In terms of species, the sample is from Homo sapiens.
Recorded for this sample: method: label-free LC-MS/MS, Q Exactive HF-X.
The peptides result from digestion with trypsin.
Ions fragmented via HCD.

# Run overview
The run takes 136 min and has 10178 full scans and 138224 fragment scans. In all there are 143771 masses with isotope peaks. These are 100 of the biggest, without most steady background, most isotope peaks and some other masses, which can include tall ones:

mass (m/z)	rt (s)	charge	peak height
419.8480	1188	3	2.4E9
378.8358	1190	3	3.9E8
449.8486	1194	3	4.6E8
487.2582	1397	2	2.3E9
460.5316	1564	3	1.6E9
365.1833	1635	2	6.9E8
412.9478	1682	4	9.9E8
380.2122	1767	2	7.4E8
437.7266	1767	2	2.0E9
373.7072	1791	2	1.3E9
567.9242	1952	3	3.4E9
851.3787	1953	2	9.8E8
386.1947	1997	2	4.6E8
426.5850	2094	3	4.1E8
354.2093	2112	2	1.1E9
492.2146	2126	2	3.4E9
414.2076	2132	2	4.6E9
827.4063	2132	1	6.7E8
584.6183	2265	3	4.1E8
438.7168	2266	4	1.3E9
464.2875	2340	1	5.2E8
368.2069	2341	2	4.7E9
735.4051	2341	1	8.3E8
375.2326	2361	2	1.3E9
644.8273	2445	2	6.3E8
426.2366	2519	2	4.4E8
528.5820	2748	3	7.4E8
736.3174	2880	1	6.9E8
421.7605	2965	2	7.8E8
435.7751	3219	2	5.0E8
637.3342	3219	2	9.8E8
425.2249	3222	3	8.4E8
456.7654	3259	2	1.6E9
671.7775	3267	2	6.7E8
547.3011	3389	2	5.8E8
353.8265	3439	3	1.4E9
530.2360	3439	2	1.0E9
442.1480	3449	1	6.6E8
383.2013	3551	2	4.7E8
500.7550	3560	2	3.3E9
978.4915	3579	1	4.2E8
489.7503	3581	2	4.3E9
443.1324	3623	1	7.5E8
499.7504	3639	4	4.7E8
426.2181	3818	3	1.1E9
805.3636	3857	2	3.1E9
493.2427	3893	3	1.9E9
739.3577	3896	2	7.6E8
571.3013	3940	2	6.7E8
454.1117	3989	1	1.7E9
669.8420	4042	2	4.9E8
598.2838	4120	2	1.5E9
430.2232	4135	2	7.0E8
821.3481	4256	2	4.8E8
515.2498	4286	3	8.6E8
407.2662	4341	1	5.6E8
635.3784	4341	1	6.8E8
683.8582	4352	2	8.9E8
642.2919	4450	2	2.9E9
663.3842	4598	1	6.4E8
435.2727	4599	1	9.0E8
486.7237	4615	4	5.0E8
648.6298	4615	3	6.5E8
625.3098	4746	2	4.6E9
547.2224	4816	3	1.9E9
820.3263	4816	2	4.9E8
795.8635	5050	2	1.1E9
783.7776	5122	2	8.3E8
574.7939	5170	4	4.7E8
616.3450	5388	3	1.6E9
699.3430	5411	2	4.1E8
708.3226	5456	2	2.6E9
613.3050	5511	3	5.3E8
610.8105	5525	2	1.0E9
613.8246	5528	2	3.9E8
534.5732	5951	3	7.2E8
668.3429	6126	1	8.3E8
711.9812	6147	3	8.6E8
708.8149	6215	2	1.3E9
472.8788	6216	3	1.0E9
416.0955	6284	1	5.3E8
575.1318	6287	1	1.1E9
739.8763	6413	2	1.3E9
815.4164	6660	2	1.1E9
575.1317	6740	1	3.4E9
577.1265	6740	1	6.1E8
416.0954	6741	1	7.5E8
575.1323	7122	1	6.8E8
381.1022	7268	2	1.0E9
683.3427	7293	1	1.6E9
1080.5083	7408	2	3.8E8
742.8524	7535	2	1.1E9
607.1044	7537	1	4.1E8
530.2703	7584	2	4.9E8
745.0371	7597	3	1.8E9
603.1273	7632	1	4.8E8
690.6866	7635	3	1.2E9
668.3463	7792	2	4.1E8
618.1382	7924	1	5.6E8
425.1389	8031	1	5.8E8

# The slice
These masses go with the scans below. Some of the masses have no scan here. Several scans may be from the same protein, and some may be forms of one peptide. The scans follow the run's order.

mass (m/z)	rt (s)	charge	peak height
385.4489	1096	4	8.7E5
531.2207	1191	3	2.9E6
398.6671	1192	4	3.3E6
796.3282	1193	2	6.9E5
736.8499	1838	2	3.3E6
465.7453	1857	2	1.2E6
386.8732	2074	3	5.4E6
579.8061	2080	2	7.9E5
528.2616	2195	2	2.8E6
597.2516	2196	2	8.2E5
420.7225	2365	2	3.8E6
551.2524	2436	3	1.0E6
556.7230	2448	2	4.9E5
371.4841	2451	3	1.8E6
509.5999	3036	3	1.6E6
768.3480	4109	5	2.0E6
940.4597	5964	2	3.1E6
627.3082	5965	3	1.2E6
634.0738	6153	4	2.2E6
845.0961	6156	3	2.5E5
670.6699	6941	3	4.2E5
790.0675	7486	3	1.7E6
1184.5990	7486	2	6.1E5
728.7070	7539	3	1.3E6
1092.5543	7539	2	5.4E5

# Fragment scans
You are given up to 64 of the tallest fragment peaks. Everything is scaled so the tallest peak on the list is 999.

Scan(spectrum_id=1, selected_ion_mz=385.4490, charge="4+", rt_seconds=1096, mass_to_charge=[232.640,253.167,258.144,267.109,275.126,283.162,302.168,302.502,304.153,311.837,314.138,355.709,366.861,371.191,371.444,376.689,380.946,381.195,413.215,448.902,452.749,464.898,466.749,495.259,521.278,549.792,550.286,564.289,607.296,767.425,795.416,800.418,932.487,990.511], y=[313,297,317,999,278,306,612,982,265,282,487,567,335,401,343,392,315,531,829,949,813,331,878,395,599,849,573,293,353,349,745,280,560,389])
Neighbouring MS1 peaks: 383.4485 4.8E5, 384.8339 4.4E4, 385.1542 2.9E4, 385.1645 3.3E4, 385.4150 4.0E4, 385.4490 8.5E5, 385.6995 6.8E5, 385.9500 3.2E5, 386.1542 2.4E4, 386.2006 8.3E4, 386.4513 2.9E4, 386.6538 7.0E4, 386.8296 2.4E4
Peptide call: GHLRPSFHGHHEK
Confidence: 99%
Other possibilities: none found
From: Cadherin-11 (CDH11, P55287)
Identified fragments: 448.902 (y(11)+++), 466.749 (b(8)++), 413.215 (y(3)), 795.416 (b(7)), 932.487 (b(8)), 381.195 (precursor-NH3++++), 371.191 (y(12)++++), 495.259 (b(9)++), 607.296 (y(5)), 371.444 (y(12)++++ M+1), 464.898 (b(12)+++), 258.144 (y(2)-H2O), 380.946 (precursor-H2O++++), 232.640 (b(4)++), 304.153 (y(5)++)

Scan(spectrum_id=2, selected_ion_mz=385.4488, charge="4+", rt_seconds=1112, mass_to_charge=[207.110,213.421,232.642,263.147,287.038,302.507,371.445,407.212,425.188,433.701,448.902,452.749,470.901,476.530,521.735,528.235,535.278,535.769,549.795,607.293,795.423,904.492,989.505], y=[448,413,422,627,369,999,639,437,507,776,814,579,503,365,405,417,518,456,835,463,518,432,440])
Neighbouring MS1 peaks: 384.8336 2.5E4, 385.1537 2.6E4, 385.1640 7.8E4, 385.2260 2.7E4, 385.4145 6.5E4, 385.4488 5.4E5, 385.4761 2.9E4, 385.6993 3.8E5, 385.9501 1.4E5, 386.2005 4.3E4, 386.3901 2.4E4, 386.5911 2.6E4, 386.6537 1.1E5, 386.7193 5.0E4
Same precursor as scan 1 and at about the same time. The peaks in common include that scan's b(4)++, b(7), y(5) and y(11)+++.
Peptide call: GHLRPSFHGHHEK
Confidence: 95%
Other possibilities: none found
From: Cadherin-11 (CDH11, P55287)
Identified fragments: 448.902 (y(11)+++), 795.423 (b(7)), 607.293 (y(5)), 207.110 (y(3)++), 989.505 (b(9)), 232.642 (b(4)++)

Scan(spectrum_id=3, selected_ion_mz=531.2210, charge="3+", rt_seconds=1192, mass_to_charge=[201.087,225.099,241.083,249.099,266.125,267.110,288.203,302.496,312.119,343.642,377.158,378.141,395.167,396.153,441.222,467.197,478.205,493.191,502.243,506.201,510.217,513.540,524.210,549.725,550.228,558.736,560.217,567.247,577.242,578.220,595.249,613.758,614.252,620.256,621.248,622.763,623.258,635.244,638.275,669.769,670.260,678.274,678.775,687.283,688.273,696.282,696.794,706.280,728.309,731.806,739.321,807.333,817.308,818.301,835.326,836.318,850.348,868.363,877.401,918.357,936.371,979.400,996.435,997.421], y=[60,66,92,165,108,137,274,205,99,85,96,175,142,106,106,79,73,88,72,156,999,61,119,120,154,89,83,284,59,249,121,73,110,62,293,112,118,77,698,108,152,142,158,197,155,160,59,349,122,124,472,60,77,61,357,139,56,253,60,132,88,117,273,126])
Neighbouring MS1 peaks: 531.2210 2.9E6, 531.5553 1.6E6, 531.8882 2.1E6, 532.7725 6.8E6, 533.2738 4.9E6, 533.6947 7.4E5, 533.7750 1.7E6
Peptide call: EAEEHQETQC[Cysteinyl]LR
Confidence: 90%
Other possibilities: none found
From: Retinoic acid receptor responder protein 2 (RARRES2, Q99969)
Identified fragments: 510.217 (y(3)), 638.275 (y(4)), 739.321 (y(5)), 835.326 (b(7)-H2O), 706.280 (b(6)-H2O), 621.248 (y(4)-NH3), 567.247 (y(8)++), 288.203 (y(2)), 996.435 (y(7)), 868.363 (y(6)), 578.220 (b(5)-H2O), 687.283 (y(10)-H2O++), 378.141 (int EEH-H2O), 249.099 (int EH-H2O), 696.282 (y(10)++), 395.167 (int EHQ), 267.110 (int EH), 731.806 (y(11)++), 524.210 (int EEHQ), 623.258 (y(9)-NH3++), 979.400 (y(7)-NH3), 622.763 (y(9)-H2O++), 266.125 (int HQ), 396.153 (int EEH), 312.119 (b(3)-H2O), 377.158 (int EHQ-H2O), 558.736 (y(8)-NH3++), 936.371 (b(8)-H2O), 493.191 (y(3)-NH3), 201.087 (b(2)), 850.348 (y(6)-H2O)

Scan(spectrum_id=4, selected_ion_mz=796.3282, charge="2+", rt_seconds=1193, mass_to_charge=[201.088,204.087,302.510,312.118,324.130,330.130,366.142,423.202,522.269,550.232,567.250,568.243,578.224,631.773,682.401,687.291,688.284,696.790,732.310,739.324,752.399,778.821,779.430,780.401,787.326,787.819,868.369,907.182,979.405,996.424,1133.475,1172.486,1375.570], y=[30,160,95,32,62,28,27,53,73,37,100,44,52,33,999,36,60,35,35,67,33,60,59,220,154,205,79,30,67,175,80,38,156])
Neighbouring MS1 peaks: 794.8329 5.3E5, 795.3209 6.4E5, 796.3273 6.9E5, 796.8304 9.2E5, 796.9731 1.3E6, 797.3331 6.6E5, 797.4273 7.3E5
The same neutral mass as scan 3, at another charge and at about the same time. Recurring here: scan 3's b(2), y(5), y(6), y(7) and y(8)++.
Peptide call: EAEEHQETQC[Cysteinyl]LR
Confidence: 85%
Other possibilities: anything else (15%)
From: Retinoic acid receptor responder protein 2 (RARRES2, Q99969)
Identified fragments: 787.819 (precursor-NH3++), 996.424 (y(7)), 787.326 (precursor-H2O++), 567.250 (y(8)++), 1133.475 (y(8)), 868.369 (y(6)), 979.405 (y(7)-NH3), 739.324 (y(5)), 578.224 (b(5)-H2O), 687.291 (y(10)-H2O++), 631.773 (y(9)++), 312.118 (b(3)-H2O), 201.088 (b(2)), 330.130 (b(3))

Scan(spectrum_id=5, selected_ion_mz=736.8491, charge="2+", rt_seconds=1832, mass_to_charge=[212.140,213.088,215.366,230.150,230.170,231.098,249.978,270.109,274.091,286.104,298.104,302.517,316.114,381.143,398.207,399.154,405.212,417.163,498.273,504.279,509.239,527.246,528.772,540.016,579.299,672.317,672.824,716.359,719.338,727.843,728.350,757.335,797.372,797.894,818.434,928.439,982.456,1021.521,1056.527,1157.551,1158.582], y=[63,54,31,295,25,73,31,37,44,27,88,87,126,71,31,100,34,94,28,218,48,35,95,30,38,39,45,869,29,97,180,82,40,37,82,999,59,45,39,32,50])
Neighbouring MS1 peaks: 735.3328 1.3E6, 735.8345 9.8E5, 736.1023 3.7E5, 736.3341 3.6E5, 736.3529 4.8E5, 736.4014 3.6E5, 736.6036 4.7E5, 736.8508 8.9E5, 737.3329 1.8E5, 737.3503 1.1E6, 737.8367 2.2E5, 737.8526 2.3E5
Peptide call: DEATLNP[Oxidation]PDTDIR
Confidence: 35%
Other possibilities: anything else (65%)
From: Neuroligin-2 (NLGN2, Q8NFZ4), if the peptide is right
Identified fragments: 716.359 (y(6)), 504.279 (y(4)), 316.114 (b(3)), 399.154 (b(4)-H2O), 727.843 (precursor-H2O++), 528.772 (y(9)++), 417.163 (b(4)), 298.104 (b(3)-H2O), 757.335 (b(7)), 213.088 (int PD), 1056.527 (y(9)), 579.299 (y(10)++)

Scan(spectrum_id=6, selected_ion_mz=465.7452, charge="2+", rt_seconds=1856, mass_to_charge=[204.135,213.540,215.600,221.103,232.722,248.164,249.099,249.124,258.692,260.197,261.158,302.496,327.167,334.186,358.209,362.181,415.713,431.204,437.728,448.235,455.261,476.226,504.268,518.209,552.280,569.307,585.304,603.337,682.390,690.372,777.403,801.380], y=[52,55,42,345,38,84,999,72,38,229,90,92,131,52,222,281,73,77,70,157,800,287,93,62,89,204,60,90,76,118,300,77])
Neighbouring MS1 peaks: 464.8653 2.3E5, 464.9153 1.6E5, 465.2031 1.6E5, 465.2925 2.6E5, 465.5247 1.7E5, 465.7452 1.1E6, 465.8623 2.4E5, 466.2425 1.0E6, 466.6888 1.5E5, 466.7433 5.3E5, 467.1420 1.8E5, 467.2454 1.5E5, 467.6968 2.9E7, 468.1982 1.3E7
Peptide call: [Gln->pyro-Glu]-QHLNPPGGK
Confidence: 99%
Other possibilities: none found
From: Jupiter microtubule associated homolog 2 (JPT2, Q9H910)
Identified fragments: 249.099 (b(2)), 455.261 (y(5)), 221.103 (a(2)), 476.226 (b(4)), 362.181 (b(3)), 358.209 (y(4)), 569.307 (y(6)), 261.158 (y(3)), 552.280 (y(6)-NH3), 682.390 (y(7)), 204.135 (y(2)), 334.186 (a(3))
Apparently also in the isolation window: GPSSVEDIK, charge 2, m/z 466.24; its peaks: 260.197 (y(2)), 504.268 (y(4)), 603.337 (y(5)), 690.372 (y(6)), 777.403 (y(7))

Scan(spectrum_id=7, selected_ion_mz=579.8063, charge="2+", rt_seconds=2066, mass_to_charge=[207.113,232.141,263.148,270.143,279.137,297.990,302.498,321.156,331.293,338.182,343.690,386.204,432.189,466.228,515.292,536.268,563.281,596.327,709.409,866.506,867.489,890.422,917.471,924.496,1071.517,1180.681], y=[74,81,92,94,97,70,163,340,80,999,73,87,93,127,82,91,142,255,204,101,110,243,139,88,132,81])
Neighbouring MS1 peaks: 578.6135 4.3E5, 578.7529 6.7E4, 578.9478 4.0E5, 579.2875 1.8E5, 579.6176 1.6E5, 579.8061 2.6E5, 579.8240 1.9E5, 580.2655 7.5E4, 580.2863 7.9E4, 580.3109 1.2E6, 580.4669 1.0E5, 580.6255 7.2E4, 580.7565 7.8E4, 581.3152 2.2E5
Peptide call: FSSQIHNLGR
Confidence: 90%
Other possibilities: none found
From: Lysyl oxidase homolog 3 (LOXL3, P58215)
Identified fragments: 596.327 (y(5)), 709.409 (y(6)), 563.281 (b(5)), 432.189 (b(4)-H2O), 924.496 (y(8)), 232.141 (y(2)), 207.113 (a(2))

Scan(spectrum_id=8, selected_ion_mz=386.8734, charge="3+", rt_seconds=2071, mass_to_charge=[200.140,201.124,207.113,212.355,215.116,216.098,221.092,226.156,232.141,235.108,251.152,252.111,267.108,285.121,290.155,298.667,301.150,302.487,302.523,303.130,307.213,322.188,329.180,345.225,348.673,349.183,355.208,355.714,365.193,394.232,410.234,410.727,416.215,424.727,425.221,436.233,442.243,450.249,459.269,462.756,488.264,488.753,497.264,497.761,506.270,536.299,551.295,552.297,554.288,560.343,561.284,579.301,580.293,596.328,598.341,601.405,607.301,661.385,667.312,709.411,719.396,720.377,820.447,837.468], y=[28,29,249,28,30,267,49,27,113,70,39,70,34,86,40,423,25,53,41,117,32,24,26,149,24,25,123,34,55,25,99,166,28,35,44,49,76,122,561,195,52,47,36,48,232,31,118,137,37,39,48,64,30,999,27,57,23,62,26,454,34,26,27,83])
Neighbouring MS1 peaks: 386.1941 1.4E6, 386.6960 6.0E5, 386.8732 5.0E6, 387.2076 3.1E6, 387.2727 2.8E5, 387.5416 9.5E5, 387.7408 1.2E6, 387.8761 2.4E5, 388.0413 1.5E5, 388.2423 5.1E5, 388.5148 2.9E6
Same neutral mass as scan 7, in a different charge state and at about the same time. Recurring here: that scan's y(2), y(5) and y(6).
Peptide call: FSSQIHNLGR
Confidence: 99%
Other possibilities: none found
From: Lysyl oxidase homolog 3 (LOXL3, P58215)
Identified fragments: 596.328 (y(5)), 459.269 (y(4)), 709.411 (y(6)), 298.667 (y(5)++), 216.098 (int SQ), 207.113 (a(2)), 506.270 (y(9)++), 462.756 (y(8)++), 410.727 (y(7)-NH3++), 345.225 (y(3)), 355.208 (y(6)++), 303.130 (int SSQ), 232.141 (y(2)), 285.121 (int SSQ-H2O), 837.468 (y(7)), 442.243 (y(4)-NH3), 235.108 (b(2)), 252.111 (int HN), 579.301 (y(5)-NH3), 365.193 (int IHN), 497.761 (y(9)-NH3++), 290.155 (y(5)-NH3++), 251.152 (int IH), 497.264 (y(9)-H2O++), 215.116 (y(2)-NH3), 416.215 (int SSQI), 820.447 (y(7)-NH3), 329.180 (int SQI)

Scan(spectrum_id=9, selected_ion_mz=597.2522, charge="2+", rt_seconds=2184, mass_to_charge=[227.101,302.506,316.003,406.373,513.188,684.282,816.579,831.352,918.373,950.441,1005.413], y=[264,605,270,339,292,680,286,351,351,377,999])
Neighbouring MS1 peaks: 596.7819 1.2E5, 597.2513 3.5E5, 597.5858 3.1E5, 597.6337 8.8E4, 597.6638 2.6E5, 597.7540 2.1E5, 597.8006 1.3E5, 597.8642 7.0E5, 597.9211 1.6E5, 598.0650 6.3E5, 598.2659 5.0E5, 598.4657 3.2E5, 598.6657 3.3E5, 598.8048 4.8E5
Peptide call: STSSFSC[Cysteinyl]LSR
Confidence: 35%
Other possibilities: anything else (65%)
From: Keratin, type II cytoskeletal 2 epidermal (KRT2, P35908) (or a close relative), a common contaminant, if the peptide is right
Identified fragments: 1005.413 (y(8)), 684.282 (y(5)), 831.352 (y(6)), 918.373 (y(7))

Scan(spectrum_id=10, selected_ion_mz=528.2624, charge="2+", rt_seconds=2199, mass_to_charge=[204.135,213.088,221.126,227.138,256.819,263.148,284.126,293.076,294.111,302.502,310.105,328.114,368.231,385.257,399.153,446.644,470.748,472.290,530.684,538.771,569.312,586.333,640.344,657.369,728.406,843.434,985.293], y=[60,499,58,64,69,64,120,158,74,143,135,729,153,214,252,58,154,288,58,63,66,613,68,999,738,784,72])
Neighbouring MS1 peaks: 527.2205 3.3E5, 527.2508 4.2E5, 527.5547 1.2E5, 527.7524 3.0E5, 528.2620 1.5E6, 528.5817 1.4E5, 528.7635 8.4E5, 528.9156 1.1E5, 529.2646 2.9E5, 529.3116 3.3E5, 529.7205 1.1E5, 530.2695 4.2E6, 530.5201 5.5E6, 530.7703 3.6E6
Peptide call: DPDAANSPIR
Confidence: 99%
Other possibilities: none found
From: Cadherin-11 (CDH11, P55287)
Identified fragments: 657.369 (y(6)), 843.434 (y(8)), 728.406 (y(7)), 328.114 (b(3)), 586.333 (y(5)), 213.088 (b(2)), 472.290 (y(4)), 399.153 (b(4)), 385.257 (y(3)), 470.748 (y(9)++), 368.231 (y(3)-NH3), 310.105 (b(3)-H2O), 284.126 (int PDA), 640.344 (y(6)-NH3), 569.312 (y(5)-NH3)

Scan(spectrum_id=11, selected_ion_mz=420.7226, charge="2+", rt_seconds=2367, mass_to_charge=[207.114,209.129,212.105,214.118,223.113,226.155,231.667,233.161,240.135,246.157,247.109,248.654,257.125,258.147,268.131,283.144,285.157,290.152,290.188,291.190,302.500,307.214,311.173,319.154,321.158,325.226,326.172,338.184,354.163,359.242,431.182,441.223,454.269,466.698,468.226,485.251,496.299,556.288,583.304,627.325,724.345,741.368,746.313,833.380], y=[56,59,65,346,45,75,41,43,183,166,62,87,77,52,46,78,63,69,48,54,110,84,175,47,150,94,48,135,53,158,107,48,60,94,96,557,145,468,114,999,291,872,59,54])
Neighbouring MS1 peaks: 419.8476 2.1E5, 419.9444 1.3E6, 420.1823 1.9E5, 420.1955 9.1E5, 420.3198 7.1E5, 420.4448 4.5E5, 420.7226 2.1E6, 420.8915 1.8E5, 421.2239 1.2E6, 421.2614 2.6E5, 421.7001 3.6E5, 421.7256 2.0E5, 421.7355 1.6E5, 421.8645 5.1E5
Peptide call: VNAAFYR
Confidence: 99%
Other possibilities: none found
From: Lysyl oxidase homolog 3 (LOXL3, P58215)
Identified fragments: 627.325 (y(5)), 741.368 (y(6)), 485.251 (y(3)), 556.288 (y(4)), 214.118 (b(2)), 724.345 (y(6)-NH3), 321.158 (y(2)-NH3), 338.184 (y(2)), 468.226 (y(3)-NH3), 257.125 (int NAA), 290.152 (int AAF), 285.157 (b(3)), 268.131 (b(3)-NH3)

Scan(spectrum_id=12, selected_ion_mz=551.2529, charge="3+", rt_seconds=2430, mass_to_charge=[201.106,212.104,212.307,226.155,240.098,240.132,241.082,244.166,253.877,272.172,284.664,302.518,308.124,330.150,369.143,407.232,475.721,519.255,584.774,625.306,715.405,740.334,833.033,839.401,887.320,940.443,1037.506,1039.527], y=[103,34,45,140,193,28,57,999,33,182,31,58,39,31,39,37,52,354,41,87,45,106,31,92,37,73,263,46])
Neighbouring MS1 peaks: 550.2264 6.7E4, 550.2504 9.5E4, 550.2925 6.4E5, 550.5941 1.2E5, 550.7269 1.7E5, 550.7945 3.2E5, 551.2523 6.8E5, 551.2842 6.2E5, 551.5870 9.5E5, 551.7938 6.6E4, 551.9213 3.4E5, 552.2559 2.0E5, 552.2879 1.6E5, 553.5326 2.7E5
Peptide call: EQEPMPTVDSHEPR
Confidence: 99%
Other possibilities: none found
From: Jupiter microtubule associated homolog 2 (JPT2, Q9H910)
Identified fragments: 519.255 (y(9)++), 1037.506 (y(9)), 240.098 (b(2)-H2O), 272.172 (y(2)), 740.334 (y(6)), 839.401 (y(7)), 625.306 (y(5)), 940.443 (y(8)), 241.082 (b(2)-NH3), 584.774 (y(10)++), 369.143 (b(3)-H2O), 330.150 (int MPT)

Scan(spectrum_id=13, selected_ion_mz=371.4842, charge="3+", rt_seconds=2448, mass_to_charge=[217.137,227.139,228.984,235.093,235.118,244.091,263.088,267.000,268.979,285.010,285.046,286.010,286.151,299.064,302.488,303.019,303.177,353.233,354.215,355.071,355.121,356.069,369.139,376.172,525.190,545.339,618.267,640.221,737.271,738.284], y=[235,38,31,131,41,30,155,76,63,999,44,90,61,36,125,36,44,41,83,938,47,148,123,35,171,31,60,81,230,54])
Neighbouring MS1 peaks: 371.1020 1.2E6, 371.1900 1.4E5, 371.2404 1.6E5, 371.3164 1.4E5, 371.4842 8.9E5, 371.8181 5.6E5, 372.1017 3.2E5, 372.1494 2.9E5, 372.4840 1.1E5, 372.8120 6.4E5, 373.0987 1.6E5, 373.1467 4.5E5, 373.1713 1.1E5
Peptide call: MMIPDC[Cysteinyl]QR
Confidence: 90%
Other possibilities: none found
From: Tubulin-specific chaperone A (TBCA, O75347)
Identified fragments: 737.271 (y(5)), 525.190 (y(3)), 263.088 (b(2)), 235.093 (a(2)), 369.139 (y(5)++), 640.221 (y(4)), 286.151 (y(2)-NH3), 303.177 (y(2)), 376.172 (b(3))

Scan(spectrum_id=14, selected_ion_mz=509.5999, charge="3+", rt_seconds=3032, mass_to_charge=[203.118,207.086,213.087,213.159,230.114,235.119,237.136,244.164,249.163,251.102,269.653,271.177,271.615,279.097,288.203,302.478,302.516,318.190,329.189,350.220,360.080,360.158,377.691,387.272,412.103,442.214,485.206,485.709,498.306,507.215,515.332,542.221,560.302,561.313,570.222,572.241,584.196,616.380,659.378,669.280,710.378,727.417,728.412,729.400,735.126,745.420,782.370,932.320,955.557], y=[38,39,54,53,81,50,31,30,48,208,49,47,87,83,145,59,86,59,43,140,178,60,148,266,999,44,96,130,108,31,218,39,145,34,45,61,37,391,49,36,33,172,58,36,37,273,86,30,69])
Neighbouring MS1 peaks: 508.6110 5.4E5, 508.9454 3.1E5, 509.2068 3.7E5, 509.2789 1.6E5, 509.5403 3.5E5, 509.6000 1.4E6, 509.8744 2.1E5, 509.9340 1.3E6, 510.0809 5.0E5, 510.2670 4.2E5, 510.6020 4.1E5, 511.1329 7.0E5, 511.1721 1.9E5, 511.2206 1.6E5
Peptide call: LVHC[Cysteinyl]PIETQVLR
Confidence: 90%
Other possibilities: none found
From: Retinoic acid receptor responder protein 2 (RARRES2, Q99969)
Identified fragments: 616.380 (y(5)), 745.420 (y(6)), 387.272 (y(3)), 515.332 (y(4)), 727.417 (y(6)-H2O), 288.203 (y(2)), 350.220 (b(3)), 498.306 (y(4)-NH3), 782.370 (b(6)), 955.557 (y(8)), 572.241 (b(4)), 213.159 (b(2)), 271.177 (y(2)-NH3), 669.280 (b(5))

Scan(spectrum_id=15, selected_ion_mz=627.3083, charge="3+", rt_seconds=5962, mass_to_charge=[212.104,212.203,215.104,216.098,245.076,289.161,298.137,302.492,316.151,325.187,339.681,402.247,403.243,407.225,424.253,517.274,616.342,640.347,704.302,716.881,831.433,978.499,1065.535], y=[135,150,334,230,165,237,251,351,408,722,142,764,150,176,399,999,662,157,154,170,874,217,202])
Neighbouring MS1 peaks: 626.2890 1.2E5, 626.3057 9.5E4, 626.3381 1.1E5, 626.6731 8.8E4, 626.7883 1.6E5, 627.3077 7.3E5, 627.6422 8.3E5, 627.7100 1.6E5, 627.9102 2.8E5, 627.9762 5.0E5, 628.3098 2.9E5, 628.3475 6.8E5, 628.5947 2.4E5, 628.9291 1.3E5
Peptide call: VDTIAADESFSQVDLGGR
Confidence: 99%
Other possibilities: none found
From: Ephrin type-B receptor 2 (EPHB2, P29323)
Identified fragments: 517.274 (y(5)), 831.433 (y(8)), 402.247 (y(4)), 616.342 (y(6)), 316.151 (b(3)), 215.104 (b(2)), 298.137 (b(3)-H2O), 289.161 (y(3)), 216.098 (int SQ), 978.499 (y(9)), 1065.535 (y(10)), 245.076 (int DE)

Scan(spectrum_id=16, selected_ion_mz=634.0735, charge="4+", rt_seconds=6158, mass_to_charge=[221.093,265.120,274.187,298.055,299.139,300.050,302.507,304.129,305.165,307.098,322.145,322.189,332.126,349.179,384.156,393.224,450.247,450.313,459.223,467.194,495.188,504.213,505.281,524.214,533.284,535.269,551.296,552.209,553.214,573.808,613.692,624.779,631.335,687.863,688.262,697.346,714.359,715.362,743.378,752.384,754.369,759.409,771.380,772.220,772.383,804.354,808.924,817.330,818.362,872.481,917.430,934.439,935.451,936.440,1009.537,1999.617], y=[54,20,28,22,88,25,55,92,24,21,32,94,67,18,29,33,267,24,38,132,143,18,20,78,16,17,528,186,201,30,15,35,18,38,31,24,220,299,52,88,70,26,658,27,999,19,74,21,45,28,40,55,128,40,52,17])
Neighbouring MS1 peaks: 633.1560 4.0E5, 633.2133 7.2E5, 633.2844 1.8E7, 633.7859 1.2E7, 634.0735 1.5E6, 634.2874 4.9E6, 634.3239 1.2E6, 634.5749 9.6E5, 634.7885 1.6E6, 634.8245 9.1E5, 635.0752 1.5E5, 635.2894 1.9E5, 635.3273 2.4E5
Peptide call: LPGFSDSNVIEVEHHLQVEEVR
Confidence: 90%
Other possibilities: none found
From: Lysyl oxidase homolog 3 (LOXL3, P58215)
Identified fragments: 752.384 (y(12)++), 808.924 (y(13)++), 754.369 (b(14)-NH3++), 1009.537 (y(8)), 743.378 (y(12)-H2O++), 818.362 (b(8)), 917.430 (b(9)), 687.863 (y(11)++), 573.808 (y(9)++), 872.481 (y(7)), 274.187 (y(2)), 759.409 (y(6)), 505.281 (y(8)++), 631.335 (y(5))

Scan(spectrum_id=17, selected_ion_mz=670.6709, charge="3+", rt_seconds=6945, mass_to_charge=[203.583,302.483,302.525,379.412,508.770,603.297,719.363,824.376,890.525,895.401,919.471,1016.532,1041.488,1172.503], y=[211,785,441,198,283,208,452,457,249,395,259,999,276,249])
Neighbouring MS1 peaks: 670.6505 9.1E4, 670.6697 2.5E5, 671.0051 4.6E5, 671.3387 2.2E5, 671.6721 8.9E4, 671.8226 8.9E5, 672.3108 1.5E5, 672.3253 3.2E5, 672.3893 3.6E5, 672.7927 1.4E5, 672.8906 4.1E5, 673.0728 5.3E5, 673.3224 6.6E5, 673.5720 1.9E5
Peptide call: THPLMDEAVPSIFNRPW
Confidence: 90%
Other possibilities: none found
From: Semaphorin-6A (SEMA6A, Q9H2E6)
Identified fragments: 1016.532 (y(8)), 719.363 (y(5)), 895.401 (b(8)), 508.770 (y(8)++)

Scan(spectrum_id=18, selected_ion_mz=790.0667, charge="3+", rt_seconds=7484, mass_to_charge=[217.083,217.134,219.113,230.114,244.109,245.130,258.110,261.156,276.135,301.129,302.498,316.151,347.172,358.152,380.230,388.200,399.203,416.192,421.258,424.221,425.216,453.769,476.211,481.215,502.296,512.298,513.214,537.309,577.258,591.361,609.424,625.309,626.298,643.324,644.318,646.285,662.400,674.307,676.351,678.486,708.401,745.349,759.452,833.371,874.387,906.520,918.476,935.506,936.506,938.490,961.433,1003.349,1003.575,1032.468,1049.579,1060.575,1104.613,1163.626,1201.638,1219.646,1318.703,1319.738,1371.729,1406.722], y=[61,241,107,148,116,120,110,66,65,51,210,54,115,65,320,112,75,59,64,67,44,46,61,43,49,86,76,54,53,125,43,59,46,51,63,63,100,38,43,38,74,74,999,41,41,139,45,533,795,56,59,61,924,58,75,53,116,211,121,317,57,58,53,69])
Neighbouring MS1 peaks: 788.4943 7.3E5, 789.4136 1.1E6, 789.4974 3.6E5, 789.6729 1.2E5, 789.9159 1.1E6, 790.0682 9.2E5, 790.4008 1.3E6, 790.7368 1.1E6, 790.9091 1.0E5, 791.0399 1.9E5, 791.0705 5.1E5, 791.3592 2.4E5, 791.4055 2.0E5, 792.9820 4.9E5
Peptide call: AFQETSVESAVDTPFPAGIFVR
Confidence: 99%
Other possibilities: none found
From: Retinoic acid receptor responder protein 2 (RARRES2, Q99969)
Identified fragments: 759.452 (y(7)), 1003.575 (y(9)), 380.230 (y(7)++), 1219.646 (y(11)), 217.134 (int PF-CO), 230.114 (int QE-CO), 906.520 (y(8)), 591.361 (y(5)), 1201.638 (y(11)-H2O), 245.130 (int PF), 1104.613 (y(10)), 347.172 (b(3)), 258.110 (int QE), 219.113 (b(2)), 662.400 (y(6)), 745.349 (b(7)-H2O), 276.135 (int FQ), 421.258 (y(3)), 646.285 (b(6)-H2O), 217.083 (int ES), 476.211 (b(4)), 961.433 (b(9)-H2O), 1032.468 (b(10)-H2O), 1318.703 (y(12)), 938.490 (y(18)-NH3++), 316.151 (int SVE), 577.258 (b(5)), 1371.729 (y(13)-H2O), 502.296 (y(9)++), 453.769 (y(8)++), 874.387 (b(8)-H2O)

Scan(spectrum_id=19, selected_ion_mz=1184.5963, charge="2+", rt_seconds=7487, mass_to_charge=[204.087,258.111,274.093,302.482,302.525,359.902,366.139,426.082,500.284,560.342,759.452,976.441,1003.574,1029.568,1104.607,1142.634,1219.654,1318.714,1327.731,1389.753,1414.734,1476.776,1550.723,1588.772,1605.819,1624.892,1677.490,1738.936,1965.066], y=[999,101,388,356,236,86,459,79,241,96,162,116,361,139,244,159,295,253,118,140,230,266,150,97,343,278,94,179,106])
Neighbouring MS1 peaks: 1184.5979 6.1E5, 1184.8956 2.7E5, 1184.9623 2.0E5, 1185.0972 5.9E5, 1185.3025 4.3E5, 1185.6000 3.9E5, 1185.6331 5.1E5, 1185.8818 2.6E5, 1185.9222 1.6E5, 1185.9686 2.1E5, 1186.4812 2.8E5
The same neutral mass as scan 18, at another charge and at about the same time. Recurring here: that scan's y(7), y(9), y(10), y(11) and y(12).
Peptide call: AFQETSVESAVDTPFPAGIFVR
Confidence: 90%
Other possibilities: none found
From: Retinoic acid receptor responder protein 2 (RARRES2, Q99969)
Identified fragments: 1003.574 (y(9)), 1605.819 (y(15)), 1219.654 (y(11)), 1476.776 (y(14)), 1318.714 (y(12)), 1104.607 (y(10)), 759.452 (y(7)), 1389.753 (y(13)), 1588.772 (y(15)-NH3)

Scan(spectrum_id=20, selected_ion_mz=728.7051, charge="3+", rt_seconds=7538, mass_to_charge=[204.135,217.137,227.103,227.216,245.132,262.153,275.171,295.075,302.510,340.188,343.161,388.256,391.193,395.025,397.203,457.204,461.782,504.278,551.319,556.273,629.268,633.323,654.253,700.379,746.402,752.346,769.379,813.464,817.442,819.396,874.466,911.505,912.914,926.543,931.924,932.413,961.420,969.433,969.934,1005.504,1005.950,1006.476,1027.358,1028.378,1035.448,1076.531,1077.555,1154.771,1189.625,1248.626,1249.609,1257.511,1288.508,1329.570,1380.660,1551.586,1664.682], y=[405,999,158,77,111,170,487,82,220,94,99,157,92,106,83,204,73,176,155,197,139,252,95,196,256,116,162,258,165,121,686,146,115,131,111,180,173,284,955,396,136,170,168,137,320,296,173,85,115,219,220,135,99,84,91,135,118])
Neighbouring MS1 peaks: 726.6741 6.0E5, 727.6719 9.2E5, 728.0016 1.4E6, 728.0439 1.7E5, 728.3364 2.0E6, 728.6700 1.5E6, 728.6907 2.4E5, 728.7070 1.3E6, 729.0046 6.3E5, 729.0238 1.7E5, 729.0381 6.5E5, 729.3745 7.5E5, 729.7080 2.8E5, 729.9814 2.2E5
Peptide call: DVQNVAAAPELAMGALELESR
Confidence: 99%
Other possibilities: none found
From: Sulfhydryl oxidase 1 (QSOX1, O00391)
Identified fragments: 874.466 (y(8)), 1005.504 (y(9)), 1076.531 (y(10)), 746.402 (y(6)), 633.323 (y(5)), 457.204 (b(4)), 556.273 (b(5)), 504.278 (y(4)), 262.153 (y(2)), 817.442 (y(7)), 769.379 (b(8)), 1189.625 (y(11)), 343.161 (b(3)), 340.188 (int PEL), 391.193 (y(3))

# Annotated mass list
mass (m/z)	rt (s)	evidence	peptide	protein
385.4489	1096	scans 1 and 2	GHLRPSFHGHHEK	CDH11
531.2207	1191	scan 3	EAEEHQETQC[Cysteinyl]LR	RARRES2
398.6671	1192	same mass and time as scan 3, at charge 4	EAEEHQETQC[Cysteinyl]LR	RARRES2
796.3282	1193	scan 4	EAEEHQETQC[Cysteinyl]LR	RARRES2
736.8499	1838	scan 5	DEATLNP[Oxidation]PDTDIR (only a guess)	NLGN2, if the peptide is right
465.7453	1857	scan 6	[Gln->pyro-Glu]-QHLNPPGGK	JPT2
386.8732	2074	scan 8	FSSQIHNLGR	LOXL3
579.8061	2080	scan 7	FSSQIHNLGR	LOXL3
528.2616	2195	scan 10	DPDAANSPIR	CDH11
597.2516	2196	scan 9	STSSFSC[Cysteinyl]LSR (only a guess)	KRT2 (or a close relative), a contaminant, if the peptide is right
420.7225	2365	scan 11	VNAAFYR	LOXL3
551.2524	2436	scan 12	EQEPMPTVDSHEPR	JPT2
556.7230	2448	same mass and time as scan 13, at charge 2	MMIPDC[Cysteinyl]QR	TBCA
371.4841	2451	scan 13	MMIPDC[Cysteinyl]QR	TBCA
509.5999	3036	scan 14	LVHC[Cysteinyl]PIETQVLR	RARRES2
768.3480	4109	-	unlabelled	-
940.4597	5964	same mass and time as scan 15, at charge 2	VDTIAADESFSQVDLGGR	EPHB2
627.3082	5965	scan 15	VDTIAADESFSQVDLGGR	EPHB2
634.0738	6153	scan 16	LPGFSDSNVIEVEHHLQVEEVR	LOXL3
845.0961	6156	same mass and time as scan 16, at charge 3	LPGFSDSNVIEVEHHLQVEEVR	LOXL3
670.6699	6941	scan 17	THPLMDEAVPSIFNRPW	SEMA6A
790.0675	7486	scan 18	AFQETSVESAVDTPFPAGIFVR	RARRES2
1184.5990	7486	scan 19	AFQETSVESAVDTPFPAGIFVR	RARRES2
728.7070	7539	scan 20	DVQNVAAAPELAMGALELESR	QSOX1
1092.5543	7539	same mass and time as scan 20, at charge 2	DVQNVAAAPELAMGALELESR	QSOX1

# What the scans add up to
- Scans 1, 2 and 10: 2 peptides of Cadherin-11 (CDH11, P55287). These scans cover residues 29-41 and 409-418 of its 796 residues.
- Scans 3, 4, 14, 18 and 19: 3 peptides of Retinoic acid receptor responder protein 2 (RARRES2, Q99969). These scans cover residues 46-67 and 114-137 of its 163 residues.
- Scans 6 and 12: 2 peptides of Jupiter microtubule associated homolog 2 (JPT2, Q9H910). These scans cover residues 82-90 and 153-166 of its 190 residues.
- Scans 7, 8, 11 and 16: 3 peptides of Lysyl oxidase homolog 3 (LOXL3, P58215). These scans cover residues 149-170, 225-231 and 580-589 of its 753 residues.